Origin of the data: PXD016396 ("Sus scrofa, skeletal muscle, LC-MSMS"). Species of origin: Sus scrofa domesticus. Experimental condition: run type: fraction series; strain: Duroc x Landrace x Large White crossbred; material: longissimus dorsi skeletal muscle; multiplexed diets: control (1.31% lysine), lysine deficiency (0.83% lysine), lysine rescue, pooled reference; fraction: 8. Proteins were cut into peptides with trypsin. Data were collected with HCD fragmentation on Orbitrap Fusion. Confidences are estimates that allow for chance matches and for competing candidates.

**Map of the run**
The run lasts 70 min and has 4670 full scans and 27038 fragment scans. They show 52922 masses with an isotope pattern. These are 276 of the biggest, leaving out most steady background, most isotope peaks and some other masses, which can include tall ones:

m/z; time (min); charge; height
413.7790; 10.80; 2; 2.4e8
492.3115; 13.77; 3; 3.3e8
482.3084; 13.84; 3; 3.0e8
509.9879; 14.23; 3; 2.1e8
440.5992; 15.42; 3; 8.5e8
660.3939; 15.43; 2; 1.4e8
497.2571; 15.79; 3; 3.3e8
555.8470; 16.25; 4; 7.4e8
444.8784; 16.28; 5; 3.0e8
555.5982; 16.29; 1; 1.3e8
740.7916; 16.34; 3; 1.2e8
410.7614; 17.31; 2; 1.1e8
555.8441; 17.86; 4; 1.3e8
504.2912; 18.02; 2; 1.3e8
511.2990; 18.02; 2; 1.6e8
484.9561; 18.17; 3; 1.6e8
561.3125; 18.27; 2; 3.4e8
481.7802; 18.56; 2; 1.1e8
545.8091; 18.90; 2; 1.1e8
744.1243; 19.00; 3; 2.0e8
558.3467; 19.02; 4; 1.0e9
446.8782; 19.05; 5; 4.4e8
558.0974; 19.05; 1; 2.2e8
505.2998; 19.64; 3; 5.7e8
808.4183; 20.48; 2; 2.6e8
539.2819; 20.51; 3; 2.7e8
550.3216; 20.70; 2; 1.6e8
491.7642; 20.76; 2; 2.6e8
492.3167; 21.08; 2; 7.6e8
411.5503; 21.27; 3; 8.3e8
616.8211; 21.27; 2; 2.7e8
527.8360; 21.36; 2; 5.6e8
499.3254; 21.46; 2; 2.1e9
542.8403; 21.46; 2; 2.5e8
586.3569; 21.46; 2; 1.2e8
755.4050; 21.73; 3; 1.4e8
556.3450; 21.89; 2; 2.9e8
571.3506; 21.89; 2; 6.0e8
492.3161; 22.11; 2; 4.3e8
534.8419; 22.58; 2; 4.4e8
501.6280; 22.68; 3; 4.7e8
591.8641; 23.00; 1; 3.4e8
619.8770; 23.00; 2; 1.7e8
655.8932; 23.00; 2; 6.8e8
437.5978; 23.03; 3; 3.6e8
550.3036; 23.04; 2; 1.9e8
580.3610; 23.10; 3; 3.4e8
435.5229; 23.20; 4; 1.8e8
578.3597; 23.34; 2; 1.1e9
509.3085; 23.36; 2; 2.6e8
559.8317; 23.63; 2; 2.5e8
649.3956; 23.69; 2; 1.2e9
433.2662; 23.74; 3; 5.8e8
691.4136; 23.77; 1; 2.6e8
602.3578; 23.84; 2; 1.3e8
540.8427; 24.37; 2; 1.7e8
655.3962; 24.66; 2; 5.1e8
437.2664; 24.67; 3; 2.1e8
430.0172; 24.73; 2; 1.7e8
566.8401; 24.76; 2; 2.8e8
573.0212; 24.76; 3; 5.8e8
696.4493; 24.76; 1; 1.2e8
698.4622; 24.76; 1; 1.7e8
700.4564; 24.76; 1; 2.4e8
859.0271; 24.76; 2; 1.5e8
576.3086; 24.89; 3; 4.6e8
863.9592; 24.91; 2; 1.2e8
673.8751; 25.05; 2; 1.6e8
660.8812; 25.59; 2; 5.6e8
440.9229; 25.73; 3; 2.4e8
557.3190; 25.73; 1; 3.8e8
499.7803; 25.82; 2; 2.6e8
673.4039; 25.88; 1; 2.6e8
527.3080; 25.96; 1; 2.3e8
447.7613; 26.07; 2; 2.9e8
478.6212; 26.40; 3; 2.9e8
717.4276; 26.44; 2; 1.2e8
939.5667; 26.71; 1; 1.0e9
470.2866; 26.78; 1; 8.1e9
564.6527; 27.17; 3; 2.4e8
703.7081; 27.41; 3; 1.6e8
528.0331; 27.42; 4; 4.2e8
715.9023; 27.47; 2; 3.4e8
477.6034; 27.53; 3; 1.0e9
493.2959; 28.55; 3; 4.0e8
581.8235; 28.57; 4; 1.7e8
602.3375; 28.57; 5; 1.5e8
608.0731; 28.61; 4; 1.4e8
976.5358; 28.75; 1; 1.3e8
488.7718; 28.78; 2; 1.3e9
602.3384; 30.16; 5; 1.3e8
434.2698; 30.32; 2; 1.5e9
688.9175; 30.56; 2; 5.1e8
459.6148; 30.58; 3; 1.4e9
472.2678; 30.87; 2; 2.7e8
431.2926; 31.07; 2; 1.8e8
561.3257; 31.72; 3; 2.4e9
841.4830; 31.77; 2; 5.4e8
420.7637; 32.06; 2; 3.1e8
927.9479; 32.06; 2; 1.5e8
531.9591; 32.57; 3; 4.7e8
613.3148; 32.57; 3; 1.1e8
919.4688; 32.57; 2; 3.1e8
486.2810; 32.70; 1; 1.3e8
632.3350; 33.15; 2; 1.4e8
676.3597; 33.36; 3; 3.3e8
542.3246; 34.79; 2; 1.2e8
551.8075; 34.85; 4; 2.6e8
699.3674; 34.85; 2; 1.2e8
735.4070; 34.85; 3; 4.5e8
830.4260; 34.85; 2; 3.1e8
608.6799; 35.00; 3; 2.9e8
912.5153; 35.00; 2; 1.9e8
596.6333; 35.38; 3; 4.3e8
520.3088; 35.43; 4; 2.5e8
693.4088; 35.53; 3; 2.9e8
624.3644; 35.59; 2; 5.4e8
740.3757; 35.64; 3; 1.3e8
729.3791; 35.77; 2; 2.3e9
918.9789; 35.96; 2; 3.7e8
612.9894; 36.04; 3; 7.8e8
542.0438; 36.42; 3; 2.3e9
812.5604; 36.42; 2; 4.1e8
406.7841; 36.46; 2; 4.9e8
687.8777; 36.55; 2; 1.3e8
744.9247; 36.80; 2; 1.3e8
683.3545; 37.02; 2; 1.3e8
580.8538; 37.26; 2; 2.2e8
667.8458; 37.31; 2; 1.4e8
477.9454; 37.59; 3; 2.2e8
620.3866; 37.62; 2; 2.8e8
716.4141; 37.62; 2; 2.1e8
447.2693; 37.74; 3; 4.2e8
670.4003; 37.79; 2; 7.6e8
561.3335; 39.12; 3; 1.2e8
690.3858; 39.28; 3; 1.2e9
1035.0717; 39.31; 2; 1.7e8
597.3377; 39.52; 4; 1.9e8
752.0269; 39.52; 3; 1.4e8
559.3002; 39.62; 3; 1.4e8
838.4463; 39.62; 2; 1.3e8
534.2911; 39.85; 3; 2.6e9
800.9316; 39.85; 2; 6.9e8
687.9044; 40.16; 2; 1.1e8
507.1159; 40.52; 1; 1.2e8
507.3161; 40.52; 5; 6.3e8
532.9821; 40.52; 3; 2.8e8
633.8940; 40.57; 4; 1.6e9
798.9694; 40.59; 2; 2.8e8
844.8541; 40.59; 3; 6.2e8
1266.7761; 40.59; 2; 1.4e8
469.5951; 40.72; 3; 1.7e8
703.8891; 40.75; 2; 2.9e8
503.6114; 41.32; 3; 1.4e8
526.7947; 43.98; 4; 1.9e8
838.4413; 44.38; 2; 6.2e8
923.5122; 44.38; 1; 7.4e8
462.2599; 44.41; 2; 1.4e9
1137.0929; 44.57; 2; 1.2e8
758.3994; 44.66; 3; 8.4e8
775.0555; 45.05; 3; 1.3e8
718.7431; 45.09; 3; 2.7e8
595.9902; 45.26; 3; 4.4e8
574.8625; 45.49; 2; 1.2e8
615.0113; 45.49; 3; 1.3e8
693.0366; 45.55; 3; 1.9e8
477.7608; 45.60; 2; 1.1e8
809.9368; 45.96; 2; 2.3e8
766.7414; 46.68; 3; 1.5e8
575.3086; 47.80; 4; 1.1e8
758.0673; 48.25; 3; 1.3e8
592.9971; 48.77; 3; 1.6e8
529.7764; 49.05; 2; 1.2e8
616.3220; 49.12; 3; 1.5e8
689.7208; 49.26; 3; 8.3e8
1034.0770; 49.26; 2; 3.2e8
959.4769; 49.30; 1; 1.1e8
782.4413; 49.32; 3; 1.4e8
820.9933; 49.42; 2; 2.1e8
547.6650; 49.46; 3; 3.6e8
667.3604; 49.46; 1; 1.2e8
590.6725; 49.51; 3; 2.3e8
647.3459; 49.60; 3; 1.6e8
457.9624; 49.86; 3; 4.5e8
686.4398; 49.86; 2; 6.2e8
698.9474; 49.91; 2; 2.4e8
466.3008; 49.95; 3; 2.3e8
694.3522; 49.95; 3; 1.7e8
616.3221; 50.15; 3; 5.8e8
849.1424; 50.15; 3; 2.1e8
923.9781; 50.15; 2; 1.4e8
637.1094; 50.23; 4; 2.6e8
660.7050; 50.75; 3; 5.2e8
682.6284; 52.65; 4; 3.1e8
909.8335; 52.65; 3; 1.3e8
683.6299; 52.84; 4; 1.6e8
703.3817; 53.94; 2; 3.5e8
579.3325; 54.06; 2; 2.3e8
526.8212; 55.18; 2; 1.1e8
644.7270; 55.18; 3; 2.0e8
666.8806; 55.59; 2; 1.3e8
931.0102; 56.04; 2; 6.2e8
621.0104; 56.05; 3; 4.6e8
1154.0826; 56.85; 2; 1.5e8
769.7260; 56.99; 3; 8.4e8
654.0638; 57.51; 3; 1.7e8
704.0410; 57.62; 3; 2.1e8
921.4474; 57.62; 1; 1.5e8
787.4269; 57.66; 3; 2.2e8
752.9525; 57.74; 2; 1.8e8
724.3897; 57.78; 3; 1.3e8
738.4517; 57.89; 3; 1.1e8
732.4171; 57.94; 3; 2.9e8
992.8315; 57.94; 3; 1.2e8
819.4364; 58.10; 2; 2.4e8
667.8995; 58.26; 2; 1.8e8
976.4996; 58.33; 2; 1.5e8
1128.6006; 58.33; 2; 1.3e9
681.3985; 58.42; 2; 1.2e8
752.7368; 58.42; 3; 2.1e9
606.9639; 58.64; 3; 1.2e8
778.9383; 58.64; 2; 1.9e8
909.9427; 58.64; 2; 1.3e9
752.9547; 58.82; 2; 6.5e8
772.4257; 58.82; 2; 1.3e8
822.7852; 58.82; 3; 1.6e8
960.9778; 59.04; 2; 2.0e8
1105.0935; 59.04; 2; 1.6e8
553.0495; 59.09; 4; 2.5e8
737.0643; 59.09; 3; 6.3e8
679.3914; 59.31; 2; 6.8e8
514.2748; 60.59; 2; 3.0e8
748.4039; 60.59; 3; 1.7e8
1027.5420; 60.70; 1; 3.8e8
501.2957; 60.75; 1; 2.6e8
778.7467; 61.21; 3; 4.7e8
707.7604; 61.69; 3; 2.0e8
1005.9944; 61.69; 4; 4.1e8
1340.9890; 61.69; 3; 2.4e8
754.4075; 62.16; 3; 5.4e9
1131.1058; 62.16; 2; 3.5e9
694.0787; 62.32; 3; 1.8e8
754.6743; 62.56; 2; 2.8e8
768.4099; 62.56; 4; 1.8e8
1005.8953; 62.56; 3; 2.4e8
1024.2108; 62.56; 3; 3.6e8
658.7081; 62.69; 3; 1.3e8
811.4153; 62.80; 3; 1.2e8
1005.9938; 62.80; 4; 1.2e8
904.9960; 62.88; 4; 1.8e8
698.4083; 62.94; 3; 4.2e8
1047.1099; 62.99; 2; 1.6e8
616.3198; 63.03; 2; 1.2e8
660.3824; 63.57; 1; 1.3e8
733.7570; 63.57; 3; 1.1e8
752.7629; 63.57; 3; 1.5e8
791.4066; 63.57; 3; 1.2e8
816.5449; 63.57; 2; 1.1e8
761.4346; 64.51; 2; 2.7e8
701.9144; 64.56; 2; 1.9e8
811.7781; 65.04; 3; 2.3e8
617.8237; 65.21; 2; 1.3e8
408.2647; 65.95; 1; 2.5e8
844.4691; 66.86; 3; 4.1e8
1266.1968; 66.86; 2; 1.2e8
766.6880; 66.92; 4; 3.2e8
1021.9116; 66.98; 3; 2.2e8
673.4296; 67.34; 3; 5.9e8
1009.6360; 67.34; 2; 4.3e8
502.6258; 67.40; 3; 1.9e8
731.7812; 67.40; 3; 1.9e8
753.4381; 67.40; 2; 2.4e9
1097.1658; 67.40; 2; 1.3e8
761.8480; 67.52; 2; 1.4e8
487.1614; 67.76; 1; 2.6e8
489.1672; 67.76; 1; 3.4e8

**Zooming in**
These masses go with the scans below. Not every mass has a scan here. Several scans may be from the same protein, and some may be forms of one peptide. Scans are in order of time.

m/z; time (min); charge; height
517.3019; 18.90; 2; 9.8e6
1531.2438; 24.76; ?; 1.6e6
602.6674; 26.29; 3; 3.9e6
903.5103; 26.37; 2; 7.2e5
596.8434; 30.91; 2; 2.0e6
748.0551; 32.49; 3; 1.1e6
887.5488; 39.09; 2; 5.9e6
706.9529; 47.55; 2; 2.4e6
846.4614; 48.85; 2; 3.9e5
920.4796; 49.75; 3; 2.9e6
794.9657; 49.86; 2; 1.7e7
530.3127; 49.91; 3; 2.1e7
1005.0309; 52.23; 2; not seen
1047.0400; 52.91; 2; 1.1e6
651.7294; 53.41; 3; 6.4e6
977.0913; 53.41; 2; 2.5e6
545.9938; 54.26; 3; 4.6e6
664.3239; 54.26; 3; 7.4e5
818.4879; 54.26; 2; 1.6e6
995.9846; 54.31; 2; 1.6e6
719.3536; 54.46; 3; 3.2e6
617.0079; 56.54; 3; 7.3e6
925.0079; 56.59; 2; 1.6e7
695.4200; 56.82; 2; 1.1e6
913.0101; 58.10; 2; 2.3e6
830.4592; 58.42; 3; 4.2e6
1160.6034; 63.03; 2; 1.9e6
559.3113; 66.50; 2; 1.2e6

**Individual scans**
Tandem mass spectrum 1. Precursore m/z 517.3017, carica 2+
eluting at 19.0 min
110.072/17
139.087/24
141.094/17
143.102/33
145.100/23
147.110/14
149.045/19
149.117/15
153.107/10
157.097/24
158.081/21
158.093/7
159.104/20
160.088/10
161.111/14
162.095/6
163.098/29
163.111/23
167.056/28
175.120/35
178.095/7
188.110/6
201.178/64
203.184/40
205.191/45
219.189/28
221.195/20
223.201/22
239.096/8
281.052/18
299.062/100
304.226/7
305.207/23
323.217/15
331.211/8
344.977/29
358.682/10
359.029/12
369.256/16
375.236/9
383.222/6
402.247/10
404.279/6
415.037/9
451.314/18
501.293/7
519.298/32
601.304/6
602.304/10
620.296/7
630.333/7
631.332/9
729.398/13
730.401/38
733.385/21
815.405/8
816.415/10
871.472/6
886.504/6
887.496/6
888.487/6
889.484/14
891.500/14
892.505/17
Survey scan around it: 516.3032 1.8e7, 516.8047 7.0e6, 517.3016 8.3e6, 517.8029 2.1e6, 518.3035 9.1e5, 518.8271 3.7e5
Peaks accounted for: no ion series assigned
Sequence: unassigned

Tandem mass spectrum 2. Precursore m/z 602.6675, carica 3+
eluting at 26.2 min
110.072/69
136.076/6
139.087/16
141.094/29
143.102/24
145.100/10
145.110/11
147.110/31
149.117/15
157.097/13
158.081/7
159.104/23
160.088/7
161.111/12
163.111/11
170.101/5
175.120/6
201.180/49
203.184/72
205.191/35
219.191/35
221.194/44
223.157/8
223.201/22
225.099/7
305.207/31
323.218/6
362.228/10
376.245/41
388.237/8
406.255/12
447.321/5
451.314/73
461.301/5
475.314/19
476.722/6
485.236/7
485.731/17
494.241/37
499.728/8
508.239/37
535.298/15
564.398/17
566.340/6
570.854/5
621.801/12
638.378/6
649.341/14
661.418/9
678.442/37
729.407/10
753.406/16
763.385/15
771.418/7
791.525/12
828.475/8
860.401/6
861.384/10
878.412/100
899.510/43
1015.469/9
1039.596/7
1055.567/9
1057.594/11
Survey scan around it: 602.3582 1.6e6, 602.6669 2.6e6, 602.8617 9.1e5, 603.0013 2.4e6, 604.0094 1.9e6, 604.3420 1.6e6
Peaks accounted for:
451.314,y1
564.398,y2
678.442,y3
791.525,y4
406.255,b1
535.298,b2
649.341,b3
763.385,b4
878.412,b5
1015.469,b6
508.239,b6^2+
621.801,b8^2+
661.418,y3-NH3
860.401,b5-H2O
861.384,b5-NH3
499.728,b6-NH3^2+
110.072,Imm-H
Sequence: (+304.21)-TENNDHINLK(+304.21)
ID confidence: 0.99

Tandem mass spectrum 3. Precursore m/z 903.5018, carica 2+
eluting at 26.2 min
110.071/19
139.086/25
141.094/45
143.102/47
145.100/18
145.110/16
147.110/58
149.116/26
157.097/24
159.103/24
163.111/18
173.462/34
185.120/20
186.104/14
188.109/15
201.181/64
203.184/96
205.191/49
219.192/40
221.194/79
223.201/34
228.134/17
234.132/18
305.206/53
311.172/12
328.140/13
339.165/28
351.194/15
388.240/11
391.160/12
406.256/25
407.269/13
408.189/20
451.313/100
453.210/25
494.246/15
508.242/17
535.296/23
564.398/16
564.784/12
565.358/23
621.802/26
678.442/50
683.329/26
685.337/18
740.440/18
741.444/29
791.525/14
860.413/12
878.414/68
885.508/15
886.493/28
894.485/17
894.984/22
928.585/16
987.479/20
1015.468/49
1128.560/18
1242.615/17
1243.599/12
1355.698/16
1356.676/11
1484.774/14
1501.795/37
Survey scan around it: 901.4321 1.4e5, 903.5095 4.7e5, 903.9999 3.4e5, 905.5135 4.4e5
The same neutral mass as scan 2, at another charge and at about the same time. Shared peaks include that scan's b5, b6, b6^2+, b8^2+, y1, y2, y3 and y4.
Peaks accounted for:
451.313,y1
564.398,y2
678.442,y3
791.525,y4
928.585,y5
406.256,b1
535.296,b2
878.414,b5
1015.468,b6
508.242,b6^2+
1128.560,b7
564.784,b7^2+
1242.615,b8
621.802,b8^2+
1355.698,b9
860.413,b5-H2O
987.479,a6
894.485,precursor-H2O^2+
894.984,precursor-NH3^2+
110.071,Imm-H
Sequence: (+304.21)-TENNDHINLK(+304.21)
ID confidence: 0.99

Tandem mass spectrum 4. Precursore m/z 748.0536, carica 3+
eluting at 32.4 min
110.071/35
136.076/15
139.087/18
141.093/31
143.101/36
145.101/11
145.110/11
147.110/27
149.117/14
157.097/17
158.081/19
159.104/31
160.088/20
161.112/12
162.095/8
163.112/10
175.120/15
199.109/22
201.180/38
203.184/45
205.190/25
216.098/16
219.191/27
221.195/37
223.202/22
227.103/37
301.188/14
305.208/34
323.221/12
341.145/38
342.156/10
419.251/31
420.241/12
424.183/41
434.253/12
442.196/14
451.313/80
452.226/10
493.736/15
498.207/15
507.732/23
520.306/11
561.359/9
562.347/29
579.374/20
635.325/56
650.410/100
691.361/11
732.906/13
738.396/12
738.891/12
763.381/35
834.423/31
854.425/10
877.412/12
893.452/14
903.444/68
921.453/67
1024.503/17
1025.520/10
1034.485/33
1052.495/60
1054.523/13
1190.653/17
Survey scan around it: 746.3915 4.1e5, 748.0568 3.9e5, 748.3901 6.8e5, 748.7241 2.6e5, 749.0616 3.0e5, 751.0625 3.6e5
Peaks accounted for:
451.313,y1
579.374,y2
650.410,y3
1190.653,y8
419.251,b1
520.306,b2
635.325,b3
763.381,b4
834.423,b5
921.453,b6
1052.495,b7
561.359,y2-H2O
562.347,y2-NH3
903.444,b6-H2O
1034.485,b7-H2O
893.452,a6
1024.503,a7
341.145,int. PEN
Sequence: (+304.21)-NTDQASMPENTVAQK(+304.21)
ID confidence: 0.99

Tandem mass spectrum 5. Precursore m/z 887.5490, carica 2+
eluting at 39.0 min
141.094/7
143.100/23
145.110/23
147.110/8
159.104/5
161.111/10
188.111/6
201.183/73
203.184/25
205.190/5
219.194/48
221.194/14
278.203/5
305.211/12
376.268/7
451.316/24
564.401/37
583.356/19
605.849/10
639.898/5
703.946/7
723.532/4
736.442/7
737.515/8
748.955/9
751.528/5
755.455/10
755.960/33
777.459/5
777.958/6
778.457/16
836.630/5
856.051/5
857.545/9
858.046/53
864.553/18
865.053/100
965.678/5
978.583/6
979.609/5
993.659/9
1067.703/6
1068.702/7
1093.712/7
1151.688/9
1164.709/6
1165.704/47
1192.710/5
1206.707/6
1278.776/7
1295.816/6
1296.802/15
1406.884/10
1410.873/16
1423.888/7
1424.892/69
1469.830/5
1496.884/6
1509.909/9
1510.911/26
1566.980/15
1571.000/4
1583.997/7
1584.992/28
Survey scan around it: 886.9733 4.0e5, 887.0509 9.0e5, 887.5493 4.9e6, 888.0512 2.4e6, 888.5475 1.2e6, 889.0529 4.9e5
Peaks accounted for: no ion series assigned
Sequence: none found

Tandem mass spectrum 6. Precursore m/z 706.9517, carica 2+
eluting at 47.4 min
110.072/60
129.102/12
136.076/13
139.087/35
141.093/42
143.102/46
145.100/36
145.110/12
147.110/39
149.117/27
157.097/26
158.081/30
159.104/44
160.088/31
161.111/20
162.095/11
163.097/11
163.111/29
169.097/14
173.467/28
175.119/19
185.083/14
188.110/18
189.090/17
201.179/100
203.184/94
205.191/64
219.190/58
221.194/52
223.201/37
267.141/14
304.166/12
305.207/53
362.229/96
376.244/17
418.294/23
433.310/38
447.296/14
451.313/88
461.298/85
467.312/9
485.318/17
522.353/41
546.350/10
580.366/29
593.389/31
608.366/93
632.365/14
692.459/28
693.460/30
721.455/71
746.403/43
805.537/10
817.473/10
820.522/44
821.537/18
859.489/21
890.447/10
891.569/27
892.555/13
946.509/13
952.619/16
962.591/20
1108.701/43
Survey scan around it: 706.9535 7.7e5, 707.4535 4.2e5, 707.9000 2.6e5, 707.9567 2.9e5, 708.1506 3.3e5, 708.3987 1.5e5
Peaks accounted for:
451.313,y1
522.353,y2
593.389,y3
692.459,y4
805.537,y5
952.619,y6
362.229,b1
461.298,b2
608.366,b3
721.455,b4
820.522,b5
891.569,b6
962.591,b7
433.310,a2
580.366,a3
693.460,a4
Sequence: (+304.21)-GVFIVAAK(+304.21)
ID confidence: 0.99

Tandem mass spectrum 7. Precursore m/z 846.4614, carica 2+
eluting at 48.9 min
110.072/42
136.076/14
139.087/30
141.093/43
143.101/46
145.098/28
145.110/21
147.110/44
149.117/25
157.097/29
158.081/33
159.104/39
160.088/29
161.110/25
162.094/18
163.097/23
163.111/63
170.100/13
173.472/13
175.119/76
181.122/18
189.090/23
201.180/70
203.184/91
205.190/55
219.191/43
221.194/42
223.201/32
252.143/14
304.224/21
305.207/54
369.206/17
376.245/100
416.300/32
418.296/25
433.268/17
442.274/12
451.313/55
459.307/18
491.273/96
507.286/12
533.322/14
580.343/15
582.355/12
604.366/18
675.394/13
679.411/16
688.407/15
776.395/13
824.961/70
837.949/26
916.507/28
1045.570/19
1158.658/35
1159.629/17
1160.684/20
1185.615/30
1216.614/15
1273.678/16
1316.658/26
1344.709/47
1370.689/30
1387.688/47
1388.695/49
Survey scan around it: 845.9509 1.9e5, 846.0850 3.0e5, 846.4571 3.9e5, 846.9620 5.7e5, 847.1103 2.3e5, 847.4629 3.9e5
Peaks accounted for: no ion series assigned
Sequence: not identified

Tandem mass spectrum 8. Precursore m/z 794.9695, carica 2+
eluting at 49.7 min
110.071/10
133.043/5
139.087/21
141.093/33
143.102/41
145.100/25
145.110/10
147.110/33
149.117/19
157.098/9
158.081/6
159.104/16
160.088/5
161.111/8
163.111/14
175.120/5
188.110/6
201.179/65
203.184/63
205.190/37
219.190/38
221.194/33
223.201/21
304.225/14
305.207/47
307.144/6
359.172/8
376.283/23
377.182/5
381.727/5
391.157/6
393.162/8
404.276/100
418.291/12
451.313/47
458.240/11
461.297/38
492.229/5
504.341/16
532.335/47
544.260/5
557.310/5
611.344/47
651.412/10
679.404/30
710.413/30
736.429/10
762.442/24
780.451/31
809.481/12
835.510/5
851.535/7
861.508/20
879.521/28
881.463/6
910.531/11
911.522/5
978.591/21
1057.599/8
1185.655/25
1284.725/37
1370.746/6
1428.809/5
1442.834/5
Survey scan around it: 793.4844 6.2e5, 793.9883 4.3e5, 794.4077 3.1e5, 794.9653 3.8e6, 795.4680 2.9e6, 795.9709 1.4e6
Peaks accounted for:
451.313,y1
611.344,y2
710.413,y3
809.481,y4
910.531,y5
1057.599,y6
1185.655,y8
404.276,b1
461.297,b2
532.335,b3
679.404,b4
780.451,b5
879.521,b6
978.591,b7
762.442,b5-H2O
861.508,b6-H2O
376.283,a1
504.341,a3
651.412,a4
359.172,int. VVC(+57.02)
377.182,int. GAFT
133.043,Imm-C(cam)
Sequence: (+304.21)-VGAFTVVC(+57.02)K(+304.21)
ID confidence: 0.99

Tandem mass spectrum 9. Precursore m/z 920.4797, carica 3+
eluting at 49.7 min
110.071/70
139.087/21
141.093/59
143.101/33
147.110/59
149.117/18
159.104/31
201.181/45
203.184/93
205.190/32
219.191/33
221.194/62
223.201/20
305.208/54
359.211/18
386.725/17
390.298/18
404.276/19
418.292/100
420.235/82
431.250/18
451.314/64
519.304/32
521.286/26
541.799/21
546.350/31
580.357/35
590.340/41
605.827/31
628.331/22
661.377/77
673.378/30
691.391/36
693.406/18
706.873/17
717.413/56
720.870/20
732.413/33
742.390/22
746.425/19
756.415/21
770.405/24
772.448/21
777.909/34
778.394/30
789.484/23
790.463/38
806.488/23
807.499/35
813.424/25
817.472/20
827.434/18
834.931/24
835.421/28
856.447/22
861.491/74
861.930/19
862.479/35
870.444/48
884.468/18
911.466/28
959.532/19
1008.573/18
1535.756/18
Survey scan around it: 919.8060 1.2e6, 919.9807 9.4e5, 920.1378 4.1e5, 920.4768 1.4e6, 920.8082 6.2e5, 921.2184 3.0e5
Peaks accounted for:
451.314,y1
580.357,y2
717.413,y3
359.211,y3^2+
959.532,y5
420.235,b1
519.304,b2
590.340,b3
691.391,b4
790.463,b5
861.491,b6
673.378,b4-H2O
772.448,b5-H2O
110.071,Imm-H
305.208,tag ion
Sequence: (+304.21)-DVATVAFC(+57.02)DAQSTQEIHEK(+304.21) selected as M+2
ID confidence: 0.85
Close rivals: other (confidence 0.15)

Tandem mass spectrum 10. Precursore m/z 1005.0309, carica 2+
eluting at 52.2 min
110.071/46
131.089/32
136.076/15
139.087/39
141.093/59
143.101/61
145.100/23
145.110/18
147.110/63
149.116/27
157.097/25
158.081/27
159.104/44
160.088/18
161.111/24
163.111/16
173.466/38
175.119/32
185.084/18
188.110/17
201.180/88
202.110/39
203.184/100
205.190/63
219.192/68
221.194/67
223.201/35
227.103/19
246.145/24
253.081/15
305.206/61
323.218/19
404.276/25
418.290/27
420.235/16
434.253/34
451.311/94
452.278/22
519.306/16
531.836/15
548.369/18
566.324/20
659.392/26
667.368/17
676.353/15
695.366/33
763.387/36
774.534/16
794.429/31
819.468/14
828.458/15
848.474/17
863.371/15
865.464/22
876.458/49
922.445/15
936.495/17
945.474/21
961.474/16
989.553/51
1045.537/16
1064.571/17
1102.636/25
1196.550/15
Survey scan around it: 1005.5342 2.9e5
Peaks accounted for:
451.311,y1
945.474,y5
452.278,b1
566.324,b2
695.366,b3
794.429,b4
865.464,b5
936.495,b6
1064.571,b7
667.368,a3
136.076,Imm-Y
Sequence: (+304.21)-FNEVAAQYSEDK(+304.21)
ID confidence: 0.90

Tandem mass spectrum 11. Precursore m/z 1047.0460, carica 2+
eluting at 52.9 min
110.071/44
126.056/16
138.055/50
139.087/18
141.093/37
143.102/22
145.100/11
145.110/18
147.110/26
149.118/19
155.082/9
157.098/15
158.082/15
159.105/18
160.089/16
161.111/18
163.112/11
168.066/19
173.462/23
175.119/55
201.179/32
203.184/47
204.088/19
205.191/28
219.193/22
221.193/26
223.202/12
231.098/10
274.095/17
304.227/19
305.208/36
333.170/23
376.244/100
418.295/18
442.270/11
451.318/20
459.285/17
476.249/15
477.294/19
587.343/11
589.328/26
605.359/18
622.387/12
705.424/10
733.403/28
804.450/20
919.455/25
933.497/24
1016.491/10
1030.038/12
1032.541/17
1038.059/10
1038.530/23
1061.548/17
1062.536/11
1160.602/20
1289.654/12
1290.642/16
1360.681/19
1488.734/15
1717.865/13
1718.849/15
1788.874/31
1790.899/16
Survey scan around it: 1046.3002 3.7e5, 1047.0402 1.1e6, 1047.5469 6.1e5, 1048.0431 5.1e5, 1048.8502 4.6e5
Peaks accounted for:
175.119,y1
476.249,y4
589.328,y5
919.455,y8
1032.541,y9
1160.602,y10
1289.654,y11
1360.681,y12
1488.734,y13
1717.865,y15
376.244,b1
477.294,b2
605.359,b3
733.403,b4
804.450,b5
933.497,b6
1061.548,b7
459.285,b2-H2O
587.343,b3-H2O
705.424,a4
1038.530,precursor-NH3^2+
Sequence: (+304.21)-ATQQAEQLSNELATER
ID confidence: 0.99

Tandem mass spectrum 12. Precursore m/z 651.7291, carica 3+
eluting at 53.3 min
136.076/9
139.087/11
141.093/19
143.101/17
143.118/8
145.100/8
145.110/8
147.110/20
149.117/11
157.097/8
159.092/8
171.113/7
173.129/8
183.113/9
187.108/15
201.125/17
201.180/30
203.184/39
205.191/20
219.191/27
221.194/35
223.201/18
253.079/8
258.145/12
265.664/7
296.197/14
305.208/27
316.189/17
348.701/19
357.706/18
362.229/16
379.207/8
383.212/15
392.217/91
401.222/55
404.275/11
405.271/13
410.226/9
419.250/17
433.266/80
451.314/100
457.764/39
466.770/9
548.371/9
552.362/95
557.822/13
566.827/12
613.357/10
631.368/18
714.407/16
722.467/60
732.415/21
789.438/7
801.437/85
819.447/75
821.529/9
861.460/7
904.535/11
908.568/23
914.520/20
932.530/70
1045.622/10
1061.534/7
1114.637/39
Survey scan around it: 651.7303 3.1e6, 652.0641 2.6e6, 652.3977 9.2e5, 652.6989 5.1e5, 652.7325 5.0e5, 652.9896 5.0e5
Peaks accounted for:
451.314,y1
552.362,y2
722.467,y4
821.529,y5
908.568,y6
362.229,b1
433.266,b2
631.368,b4
732.415,b5
819.447,b6
932.530,b7
1045.622,b8
613.357,b4-H2O
714.407,b5-H2O
801.437,b6-H2O
914.520,b7-H2O
1114.637,b9-H2O
405.271,a2
904.535,a7
143.118,int. VA-CO
171.113,int. VA
187.108,int. SV
258.145,int. SVA
Sequence: (+304.21)-GAPTTSLISVAVTK(+304.21)
ID confidence: 0.99

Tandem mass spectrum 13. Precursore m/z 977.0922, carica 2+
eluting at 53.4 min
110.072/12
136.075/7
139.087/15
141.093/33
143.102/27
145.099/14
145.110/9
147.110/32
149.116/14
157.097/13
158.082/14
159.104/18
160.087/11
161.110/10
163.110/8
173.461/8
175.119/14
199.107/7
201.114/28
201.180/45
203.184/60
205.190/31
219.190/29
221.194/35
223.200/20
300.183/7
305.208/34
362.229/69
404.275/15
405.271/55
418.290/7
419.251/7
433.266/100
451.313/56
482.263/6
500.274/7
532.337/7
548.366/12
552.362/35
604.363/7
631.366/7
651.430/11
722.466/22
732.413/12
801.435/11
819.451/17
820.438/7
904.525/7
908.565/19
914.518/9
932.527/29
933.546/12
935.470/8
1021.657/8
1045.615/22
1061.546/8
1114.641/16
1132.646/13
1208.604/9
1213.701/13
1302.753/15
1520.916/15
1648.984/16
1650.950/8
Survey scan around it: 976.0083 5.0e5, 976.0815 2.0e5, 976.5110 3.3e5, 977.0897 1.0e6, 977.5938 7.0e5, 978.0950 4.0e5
Same neutral mass as scan 12, in a different charge state and at about the same time. Shared peaks include scan 12's b5, b6, b7, b8, y1, y2, y4 and y6.
Peaks accounted for:
451.313,y1
552.362,y2
651.430,y3
722.466,y4
908.565,y6
1021.657,y7
1520.916,y12
362.229,b1
433.266,b2
631.366,b4
732.413,b5
819.451,b6
932.527,b7
1045.615,b8
1132.646,b9
1302.753,b11
801.435,b6-H2O
914.518,b7-H2O
1114.641,b9-H2O
1213.701,b10-H2O
405.271,a2
199.107,int. PT
Sequence: (+304.21)-GAPTTSLISVAVTK(+304.21)
ID confidence: 0.99

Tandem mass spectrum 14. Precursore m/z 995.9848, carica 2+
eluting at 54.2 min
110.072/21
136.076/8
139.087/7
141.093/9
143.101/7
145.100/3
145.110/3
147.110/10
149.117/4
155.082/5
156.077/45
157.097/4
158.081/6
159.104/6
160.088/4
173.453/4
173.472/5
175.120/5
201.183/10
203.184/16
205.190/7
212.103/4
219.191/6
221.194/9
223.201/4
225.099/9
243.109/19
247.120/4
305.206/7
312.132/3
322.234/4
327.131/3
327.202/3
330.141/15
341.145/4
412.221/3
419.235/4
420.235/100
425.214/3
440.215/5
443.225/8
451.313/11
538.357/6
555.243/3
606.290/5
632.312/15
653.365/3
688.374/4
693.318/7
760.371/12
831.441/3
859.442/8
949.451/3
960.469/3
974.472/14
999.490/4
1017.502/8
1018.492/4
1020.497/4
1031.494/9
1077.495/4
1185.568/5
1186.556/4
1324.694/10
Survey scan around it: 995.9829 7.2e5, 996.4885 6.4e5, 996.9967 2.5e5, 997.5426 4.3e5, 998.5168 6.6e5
Peaks accounted for:
156.077,y1
243.109,y2
330.141,y3
443.225,y4
606.290,y5
693.318,y6
960.469,y9
1017.502,y10
420.235,b1
632.312,b3
760.371,b4
859.442,b5
974.472,b6
1031.494,b7
1185.568,b9
225.099,y2-H2O
312.132,y3-H2O
425.214,y4-H2O
999.490,y10-H2O
155.082,int. GP
212.103,int. GPG
327.131,int. DGPG
341.145,int. PDQ
440.215,int. PDQV
555.243,int. PDQVD
110.072,Imm-H
136.076,Imm-Y
Sequence: (+304.21)-DPDQVDGPGLSYLSSH
ID confidence: 0.99

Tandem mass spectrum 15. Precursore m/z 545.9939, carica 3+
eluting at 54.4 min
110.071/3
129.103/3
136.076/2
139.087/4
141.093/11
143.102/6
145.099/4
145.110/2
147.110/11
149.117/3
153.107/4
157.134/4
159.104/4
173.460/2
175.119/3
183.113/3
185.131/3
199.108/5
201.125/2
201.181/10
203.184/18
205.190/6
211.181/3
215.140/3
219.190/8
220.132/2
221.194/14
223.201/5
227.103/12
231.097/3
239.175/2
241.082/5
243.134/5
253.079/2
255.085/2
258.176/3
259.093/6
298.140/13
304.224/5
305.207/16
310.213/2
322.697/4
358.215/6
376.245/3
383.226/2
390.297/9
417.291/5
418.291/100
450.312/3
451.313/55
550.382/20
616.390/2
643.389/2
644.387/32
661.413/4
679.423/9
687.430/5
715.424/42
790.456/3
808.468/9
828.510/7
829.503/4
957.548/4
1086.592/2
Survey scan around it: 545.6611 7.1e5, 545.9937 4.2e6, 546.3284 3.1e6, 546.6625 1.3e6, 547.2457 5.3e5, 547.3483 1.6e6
Peaks accounted for:
451.313,y1
550.382,y2
679.423,y3
808.468,y4
418.291,b1
644.387,b3
715.424,b4
828.510,b5
957.548,b6
1086.592,b7
661.413,y3-H2O
790.456,y4-H2O
390.297,a1
616.390,a3
687.430,a4
199.108,int. PE-CO
227.103,int. PE
231.097,int. EE-CO
241.082,int. EE-H2O
259.093,int. EE
298.140,int. PEA
Sequence: (+304.21)-LPEAIEEVK(+304.21)
ID confidence: 0.99

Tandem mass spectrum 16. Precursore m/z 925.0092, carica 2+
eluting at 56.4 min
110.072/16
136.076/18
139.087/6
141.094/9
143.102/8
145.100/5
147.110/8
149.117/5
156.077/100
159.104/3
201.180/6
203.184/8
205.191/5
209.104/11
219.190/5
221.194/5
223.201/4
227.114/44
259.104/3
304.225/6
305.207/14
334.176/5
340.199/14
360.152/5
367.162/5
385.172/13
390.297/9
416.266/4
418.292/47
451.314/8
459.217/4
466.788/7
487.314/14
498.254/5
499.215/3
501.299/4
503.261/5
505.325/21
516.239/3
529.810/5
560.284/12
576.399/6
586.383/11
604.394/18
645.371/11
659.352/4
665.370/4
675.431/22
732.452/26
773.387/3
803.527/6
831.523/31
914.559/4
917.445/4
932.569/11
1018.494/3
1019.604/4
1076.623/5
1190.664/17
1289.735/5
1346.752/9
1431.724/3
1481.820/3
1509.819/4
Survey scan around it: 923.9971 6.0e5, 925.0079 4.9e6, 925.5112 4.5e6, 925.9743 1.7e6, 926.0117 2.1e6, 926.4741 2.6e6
Peaks accounted for:
156.077,y1
227.114,y2
340.199,y3
503.261,y4
560.284,y5
659.352,y6
773.387,y7
917.445,y9
1018.494,y10
1431.724,y15
418.292,b1
505.325,b2
604.394,b3
675.431,b4
732.452,b5
831.523,b6
932.569,b7
1019.604,b8
1076.623,b9
1190.664,b10
1289.735,b11
1346.752,b12
1509.819,b13
209.104,y2-H2O
487.314,b2-H2O
586.383,b3-H2O
914.559,b7-H2O
390.297,a1
576.399,a3
803.527,a6
1481.820,a13
259.104,int. SGN
334.176,int. GYL
360.152,int. TSGN
110.072,Imm-H
136.076,Imm-Y
Sequence: (+304.21)-ISVAGVTSGNVGYLAH
ID confidence: 0.99

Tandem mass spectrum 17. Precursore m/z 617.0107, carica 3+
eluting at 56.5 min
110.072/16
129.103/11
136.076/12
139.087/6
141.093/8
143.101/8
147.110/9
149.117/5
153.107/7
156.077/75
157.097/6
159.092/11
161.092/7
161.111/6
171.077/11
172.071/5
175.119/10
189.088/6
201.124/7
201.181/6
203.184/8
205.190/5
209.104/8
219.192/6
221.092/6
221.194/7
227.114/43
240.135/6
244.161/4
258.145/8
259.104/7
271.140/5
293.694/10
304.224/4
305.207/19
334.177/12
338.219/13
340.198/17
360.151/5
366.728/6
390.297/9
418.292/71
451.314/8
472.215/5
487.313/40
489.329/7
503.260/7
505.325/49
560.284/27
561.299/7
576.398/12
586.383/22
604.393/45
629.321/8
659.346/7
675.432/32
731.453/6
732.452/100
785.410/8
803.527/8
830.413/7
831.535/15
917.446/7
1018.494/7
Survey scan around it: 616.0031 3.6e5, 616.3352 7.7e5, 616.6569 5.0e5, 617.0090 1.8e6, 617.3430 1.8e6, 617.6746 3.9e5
Same neutral mass as scan 16, in a different charge state and at about the same time. Shared peaks include scan 16's y1, y2, y3, y4, y5, y6, y9 and y10.
Peaks accounted for:
156.077,y1
227.114,y2
340.198,y3
503.260,y4
560.284,y5
659.346,y6
830.413,y8
917.446,y9
1018.494,y10
418.292,b1
505.325,b2
604.393,b3
675.432,b4
732.452,b5
831.535,b6
209.104,y2-H2O
487.313,b2-H2O
586.383,b3-H2O
390.297,a1
576.398,a3
803.527,a6
129.103,int. GV-CO
157.097,int. GV
161.092,int. TS-CO
171.077,int. TS-H2O
172.071,int. GN
189.088,int. TS
201.124,int. VT
221.092,int. GY
240.135,int. SVA-H2O
258.145,int. SVA
259.104,int. SGN
271.140,int. GNV
334.177,int. GYL
360.151,int. TSGN
110.072,Imm-H
136.076,Imm-Y
Sequence: (+304.21)-ISVAGVTSGNVGYLAH
ID confidence: 0.99

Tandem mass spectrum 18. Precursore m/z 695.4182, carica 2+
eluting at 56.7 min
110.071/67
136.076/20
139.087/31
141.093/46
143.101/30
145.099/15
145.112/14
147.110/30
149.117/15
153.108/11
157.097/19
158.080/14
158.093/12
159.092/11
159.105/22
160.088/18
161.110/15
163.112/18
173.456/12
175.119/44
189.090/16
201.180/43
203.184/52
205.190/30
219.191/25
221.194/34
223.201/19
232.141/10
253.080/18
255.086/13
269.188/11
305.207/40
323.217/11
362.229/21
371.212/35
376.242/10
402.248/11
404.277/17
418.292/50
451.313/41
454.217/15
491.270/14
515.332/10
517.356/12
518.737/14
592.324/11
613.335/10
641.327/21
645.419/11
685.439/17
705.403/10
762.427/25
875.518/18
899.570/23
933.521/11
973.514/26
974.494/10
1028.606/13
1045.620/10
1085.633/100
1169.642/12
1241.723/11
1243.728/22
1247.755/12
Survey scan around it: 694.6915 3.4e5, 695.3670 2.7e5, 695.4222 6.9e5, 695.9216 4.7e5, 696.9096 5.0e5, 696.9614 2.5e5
Peaks accounted for:
175.119,y1
232.141,y2
402.248,y4
515.332,y5
685.439,y7
899.570,y9
1028.606,y10
362.229,b1
491.270,b2
592.324,b3
705.403,b4
762.427,b5
875.518,b6
1045.620,b8
158.093,y1-NH3
Sequence: (+304.21)-GETLGIIGLGR
ID confidence: 0.99

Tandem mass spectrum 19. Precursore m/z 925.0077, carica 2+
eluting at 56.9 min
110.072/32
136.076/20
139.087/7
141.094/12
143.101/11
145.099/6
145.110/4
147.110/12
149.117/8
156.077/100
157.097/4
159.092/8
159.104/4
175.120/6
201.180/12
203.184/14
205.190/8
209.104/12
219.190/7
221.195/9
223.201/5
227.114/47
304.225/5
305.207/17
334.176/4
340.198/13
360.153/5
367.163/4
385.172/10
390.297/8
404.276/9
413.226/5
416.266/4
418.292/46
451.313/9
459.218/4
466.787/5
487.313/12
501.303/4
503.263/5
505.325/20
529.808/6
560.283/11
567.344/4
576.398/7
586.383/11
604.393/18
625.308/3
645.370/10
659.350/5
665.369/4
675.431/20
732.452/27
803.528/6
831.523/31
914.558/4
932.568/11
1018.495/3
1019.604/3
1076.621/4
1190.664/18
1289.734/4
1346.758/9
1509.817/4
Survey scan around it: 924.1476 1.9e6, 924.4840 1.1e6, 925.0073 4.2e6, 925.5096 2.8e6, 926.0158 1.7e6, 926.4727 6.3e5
The same precursor as scan 16 and at about the same time. The peaks in common include that scan's b13, y1, y2, y3, y4, y5, y6 and y10.
Peaks accounted for:
156.077,y1
227.114,y2
340.198,y3
503.263,y4
560.283,y5
659.350,y6
1018.495,y10
418.292,b1
505.325,b2
604.393,b3
675.431,b4
732.452,b5
831.523,b6
932.568,b7
1019.604,b8
1076.621,b9
1190.664,b10
1289.734,b11
1346.758,b12
1509.817,b13
209.104,y2-H2O
487.313,b2-H2O
586.383,b3-H2O
914.558,b7-H2O
390.297,a1
576.398,a3
803.528,a6
157.097,int. GV
334.176,int. GYL
360.153,int. TSGN
110.072,Imm-H
136.076,Imm-Y
Sequence: (+304.21)-ISVAGVTSGNVGYLAH
ID confidence: 0.99

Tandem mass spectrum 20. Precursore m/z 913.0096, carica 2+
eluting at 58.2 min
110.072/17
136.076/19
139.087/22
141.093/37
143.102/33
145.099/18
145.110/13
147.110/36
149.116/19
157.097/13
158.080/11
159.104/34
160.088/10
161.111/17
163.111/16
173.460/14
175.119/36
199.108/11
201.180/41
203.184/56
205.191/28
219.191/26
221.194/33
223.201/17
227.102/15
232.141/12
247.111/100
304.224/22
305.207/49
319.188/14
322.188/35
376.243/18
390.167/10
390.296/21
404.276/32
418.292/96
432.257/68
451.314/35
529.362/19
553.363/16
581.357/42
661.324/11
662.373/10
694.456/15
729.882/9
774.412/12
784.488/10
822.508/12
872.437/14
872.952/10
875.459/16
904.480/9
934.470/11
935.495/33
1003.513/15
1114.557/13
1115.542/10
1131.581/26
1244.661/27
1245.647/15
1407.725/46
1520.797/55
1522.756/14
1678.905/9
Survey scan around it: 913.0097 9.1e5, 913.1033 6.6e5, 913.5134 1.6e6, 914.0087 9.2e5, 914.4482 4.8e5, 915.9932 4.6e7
Peaks accounted for:
175.119,y1
232.141,y2
432.257,y4
661.324,y6
774.412,y7
875.459,y8
1003.513,y9
1131.581,y10
1244.661,y11
1407.725,y12
418.292,b1
581.357,b2
694.456,b3
822.508,b4
1114.557,y10-NH3
390.296,a1
553.363,a2
136.076,Imm-Y
Sequence: (+304.21)-LYLQQTLNDTVGR
ID confidence: 0.99

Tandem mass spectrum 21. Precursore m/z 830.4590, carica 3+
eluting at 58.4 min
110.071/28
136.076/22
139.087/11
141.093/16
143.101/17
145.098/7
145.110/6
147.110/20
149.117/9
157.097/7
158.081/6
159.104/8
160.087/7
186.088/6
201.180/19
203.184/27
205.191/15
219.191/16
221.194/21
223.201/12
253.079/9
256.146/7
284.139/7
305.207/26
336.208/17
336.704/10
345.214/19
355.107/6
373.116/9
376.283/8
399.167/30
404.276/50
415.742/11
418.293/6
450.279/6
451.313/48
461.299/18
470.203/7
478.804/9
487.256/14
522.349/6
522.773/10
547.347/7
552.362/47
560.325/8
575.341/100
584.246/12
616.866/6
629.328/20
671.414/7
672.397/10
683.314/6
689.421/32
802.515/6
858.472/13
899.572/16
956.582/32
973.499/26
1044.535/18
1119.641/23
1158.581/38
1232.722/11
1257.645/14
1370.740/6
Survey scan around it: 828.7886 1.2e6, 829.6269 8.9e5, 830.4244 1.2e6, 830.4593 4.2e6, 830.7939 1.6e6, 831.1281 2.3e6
Peaks accounted for:
451.313,y1
552.362,y2
689.421,y3
345.214,y3^2+
450.279,y5^2+
956.582,y6
1119.641,y7
560.325,y7^2+
1232.722,y8
616.866,y8^2+
404.276,b1
461.299,b2
575.341,b3
672.397,b4
858.472,b5
973.499,b6
1044.535,b7
1158.581,b8
1257.645,b9
1370.740,b10
671.414,y3-H2O
336.208,y3-H2O^2+
336.704,y3-NH3^2+
376.283,a1
547.347,a3
186.088,int. AN
284.139,int. PW
399.167,int. PWD
470.203,int. PWDA
584.246,int. PWDAN
683.314,int. PWDANV
110.071,Imm-H
136.076,Imm-Y
Sequence: (+304.21)-VGNPWDANVLYGPLHTK(+304.21)
ID confidence: 0.99

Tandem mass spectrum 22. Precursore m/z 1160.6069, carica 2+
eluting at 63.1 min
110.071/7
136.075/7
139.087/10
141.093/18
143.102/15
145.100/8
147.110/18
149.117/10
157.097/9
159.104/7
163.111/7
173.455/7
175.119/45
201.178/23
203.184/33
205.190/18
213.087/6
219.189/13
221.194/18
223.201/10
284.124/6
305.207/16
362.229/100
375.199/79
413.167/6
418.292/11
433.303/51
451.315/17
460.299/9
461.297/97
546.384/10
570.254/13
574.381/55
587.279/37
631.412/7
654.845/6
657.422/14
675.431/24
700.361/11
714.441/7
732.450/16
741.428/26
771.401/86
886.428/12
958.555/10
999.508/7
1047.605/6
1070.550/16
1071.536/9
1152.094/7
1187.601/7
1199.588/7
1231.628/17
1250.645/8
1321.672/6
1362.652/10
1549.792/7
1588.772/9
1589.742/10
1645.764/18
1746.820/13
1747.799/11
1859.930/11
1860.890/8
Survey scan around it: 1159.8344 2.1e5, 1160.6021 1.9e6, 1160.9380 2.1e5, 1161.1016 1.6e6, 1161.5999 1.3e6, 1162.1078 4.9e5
Peaks accounted for:
175.119,y1
375.199,y3
587.279,y5
700.361,y6
771.401,y7
886.428,y8
999.508,y9
1070.550,y10
1199.588,y11
1362.652,y12
1588.772,y14
1645.764,y15
1746.820,y16
1859.930,y17
362.229,b1
461.297,b2
574.381,b3
675.431,b4
732.450,b5
958.555,b7
1250.645,b9
1321.672,b10
1549.792,b12
570.254,y5-NH3
657.422,b4-H2O
714.441,b5-H2O
433.303,a2
546.384,a3
1152.094,precursor-NH3^2+
213.087,int. PD
284.124,int. GPE
413.167,int. PDAE
136.075,Imm-Y
Sequence: (+304.21)-GVLTGPEYEALDALPDAER
ID confidence: 0.99

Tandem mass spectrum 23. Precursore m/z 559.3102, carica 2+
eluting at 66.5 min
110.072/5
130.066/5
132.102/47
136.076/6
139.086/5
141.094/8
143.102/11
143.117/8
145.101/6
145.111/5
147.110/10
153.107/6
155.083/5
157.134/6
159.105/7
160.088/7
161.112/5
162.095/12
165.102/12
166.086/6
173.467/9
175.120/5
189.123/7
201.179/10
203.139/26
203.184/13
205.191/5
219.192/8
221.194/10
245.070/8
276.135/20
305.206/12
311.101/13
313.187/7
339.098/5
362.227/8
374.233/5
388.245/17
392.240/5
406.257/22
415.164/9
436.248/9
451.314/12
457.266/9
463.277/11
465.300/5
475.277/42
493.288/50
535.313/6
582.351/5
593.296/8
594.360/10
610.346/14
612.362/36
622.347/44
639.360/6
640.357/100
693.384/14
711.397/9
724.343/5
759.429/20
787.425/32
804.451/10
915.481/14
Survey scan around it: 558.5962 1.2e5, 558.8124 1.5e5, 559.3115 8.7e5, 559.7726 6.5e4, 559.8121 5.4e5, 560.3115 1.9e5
Peaks accounted for:
132.102,y1
203.139,y2
406.257,b1
493.288,b2
640.357,b3
787.425,b4
915.481,b5
313.187,y3-H2O
475.277,b2-H2O
622.347,b3-H2O
465.300,a2
612.362,a3
759.429,a4
276.135,int. FQ
Sequence: (+304.21)-TSFFQAL
ID confidence: 0.98

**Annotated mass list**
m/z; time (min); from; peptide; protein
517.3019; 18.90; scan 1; unassigned; -
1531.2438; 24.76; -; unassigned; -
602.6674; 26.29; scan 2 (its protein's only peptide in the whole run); (+304.21)-TENNDHINLK(+304.21); SUMO2 (or a close relative) (rests on one peptide)
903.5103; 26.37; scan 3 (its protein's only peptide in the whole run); (+304.21)-TENNDHINLK(+304.21); SUMO2 (or a close relative) (rests on one peptide)
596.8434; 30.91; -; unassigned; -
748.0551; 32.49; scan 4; (+304.21)-NTDQASMPENTVAQK(+304.21); Myosin-11 (A0A480XQF0)
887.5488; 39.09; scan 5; unassigned; -
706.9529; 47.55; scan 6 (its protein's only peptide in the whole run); (+304.21)-GVFIVAAK(+304.21); ACAA2 (rests on one peptide)
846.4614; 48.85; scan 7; unassigned; -
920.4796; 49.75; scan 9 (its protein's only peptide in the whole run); (+304.21)-DVATVAFC(+57.02)DAQSTQEIHEK(+304.21) selected as M+2; CTBP1 (rests on one peptide)
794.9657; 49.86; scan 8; (+304.21)-VGAFTVVC(+57.02)K(+304.21); GOT2
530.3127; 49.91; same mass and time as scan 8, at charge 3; (+304.21)-VGAFTVVC(+57.02)K(+304.21); GOT2
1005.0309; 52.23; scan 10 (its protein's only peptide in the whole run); (+304.21)-FNEVAAQYSEDK(+304.21); PIN4 (rests on one peptide)
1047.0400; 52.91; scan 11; (+304.21)-ATQQAEQLSNELATER; Myosin-11 (A0A480XQF0)
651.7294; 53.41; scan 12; (+304.21)-GAPTTSLISVAVTK(+304.21); Alpha-aminoadipic semialdehyde dehydrogenase (A0A481AQ46)
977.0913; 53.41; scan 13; (+304.21)-GAPTTSLISVAVTK(+304.21); Alpha-aminoadipic semialdehyde dehydrogenase (A0A481AQ46)
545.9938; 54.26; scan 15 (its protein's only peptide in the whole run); (+304.21)-LPEAIEEVK(+304.21); GRHPR (rests on one peptide)
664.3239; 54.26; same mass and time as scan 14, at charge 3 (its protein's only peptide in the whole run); (+304.21)-DPDQVDGPGLSYLSSH; GSN (rests on one peptide)
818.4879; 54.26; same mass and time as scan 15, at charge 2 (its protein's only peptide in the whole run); (+304.21)-LPEAIEEVK(+304.21); GRHPR (rests on one peptide)
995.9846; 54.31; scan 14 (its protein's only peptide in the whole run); (+304.21)-DPDQVDGPGLSYLSSH; GSN (rests on one peptide)
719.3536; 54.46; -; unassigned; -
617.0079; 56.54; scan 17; (+304.21)-ISVAGVTSGNVGYLAH; GOT2
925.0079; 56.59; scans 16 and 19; (+304.21)-ISVAGVTSGNVGYLAH; GOT2
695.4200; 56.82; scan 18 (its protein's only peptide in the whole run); (+304.21)-GETLGIIGLGR; CTBP1 (rests on one peptide)
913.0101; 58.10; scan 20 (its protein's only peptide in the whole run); (+304.21)-LYLQQTLNDTVGR; HIF1AN (rests on one peptide)
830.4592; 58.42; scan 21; (+304.21)-VGNPWDANVLYGPLHTK(+304.21); Alpha-aminoadipic semialdehyde dehydrogenase (A0A481AQ46)
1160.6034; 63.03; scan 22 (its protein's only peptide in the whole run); (+304.21)-GVLTGPEYEALDALPDAER; Nucleolar protein 3 (A0A8D1D7A9) (rests on one peptide)
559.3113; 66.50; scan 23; (+304.21)-TSFFQAL; RPLP0

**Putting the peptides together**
- Scans 4 and 11: 2 peptides of Myosin-11 (A0A480XQF0). These scans cover residues 396-410 and 1792-1807 of its 2002 residues.
- Scans 8, 16, 17 and 19: 2 peptides of Aspartate aminotransferase, mitochondrial (GOT2, P00506). These scans cover residues 288-296 and 408-423 of its 430 residues.
- Scans 9 and 18: 2 peptides of C-terminal-binding protein 1 (CTBP1, A0A4X1T213). These scans cover residues 50-68 and 177-187 of its 444 residues.
- Scans 12, 13 and 21: 2 peptides of Alpha-aminoadipic semialdehyde dehydrogenase (A0A481AQ46). These scans cover residues 237-250 and 377-393 of its 557 residues.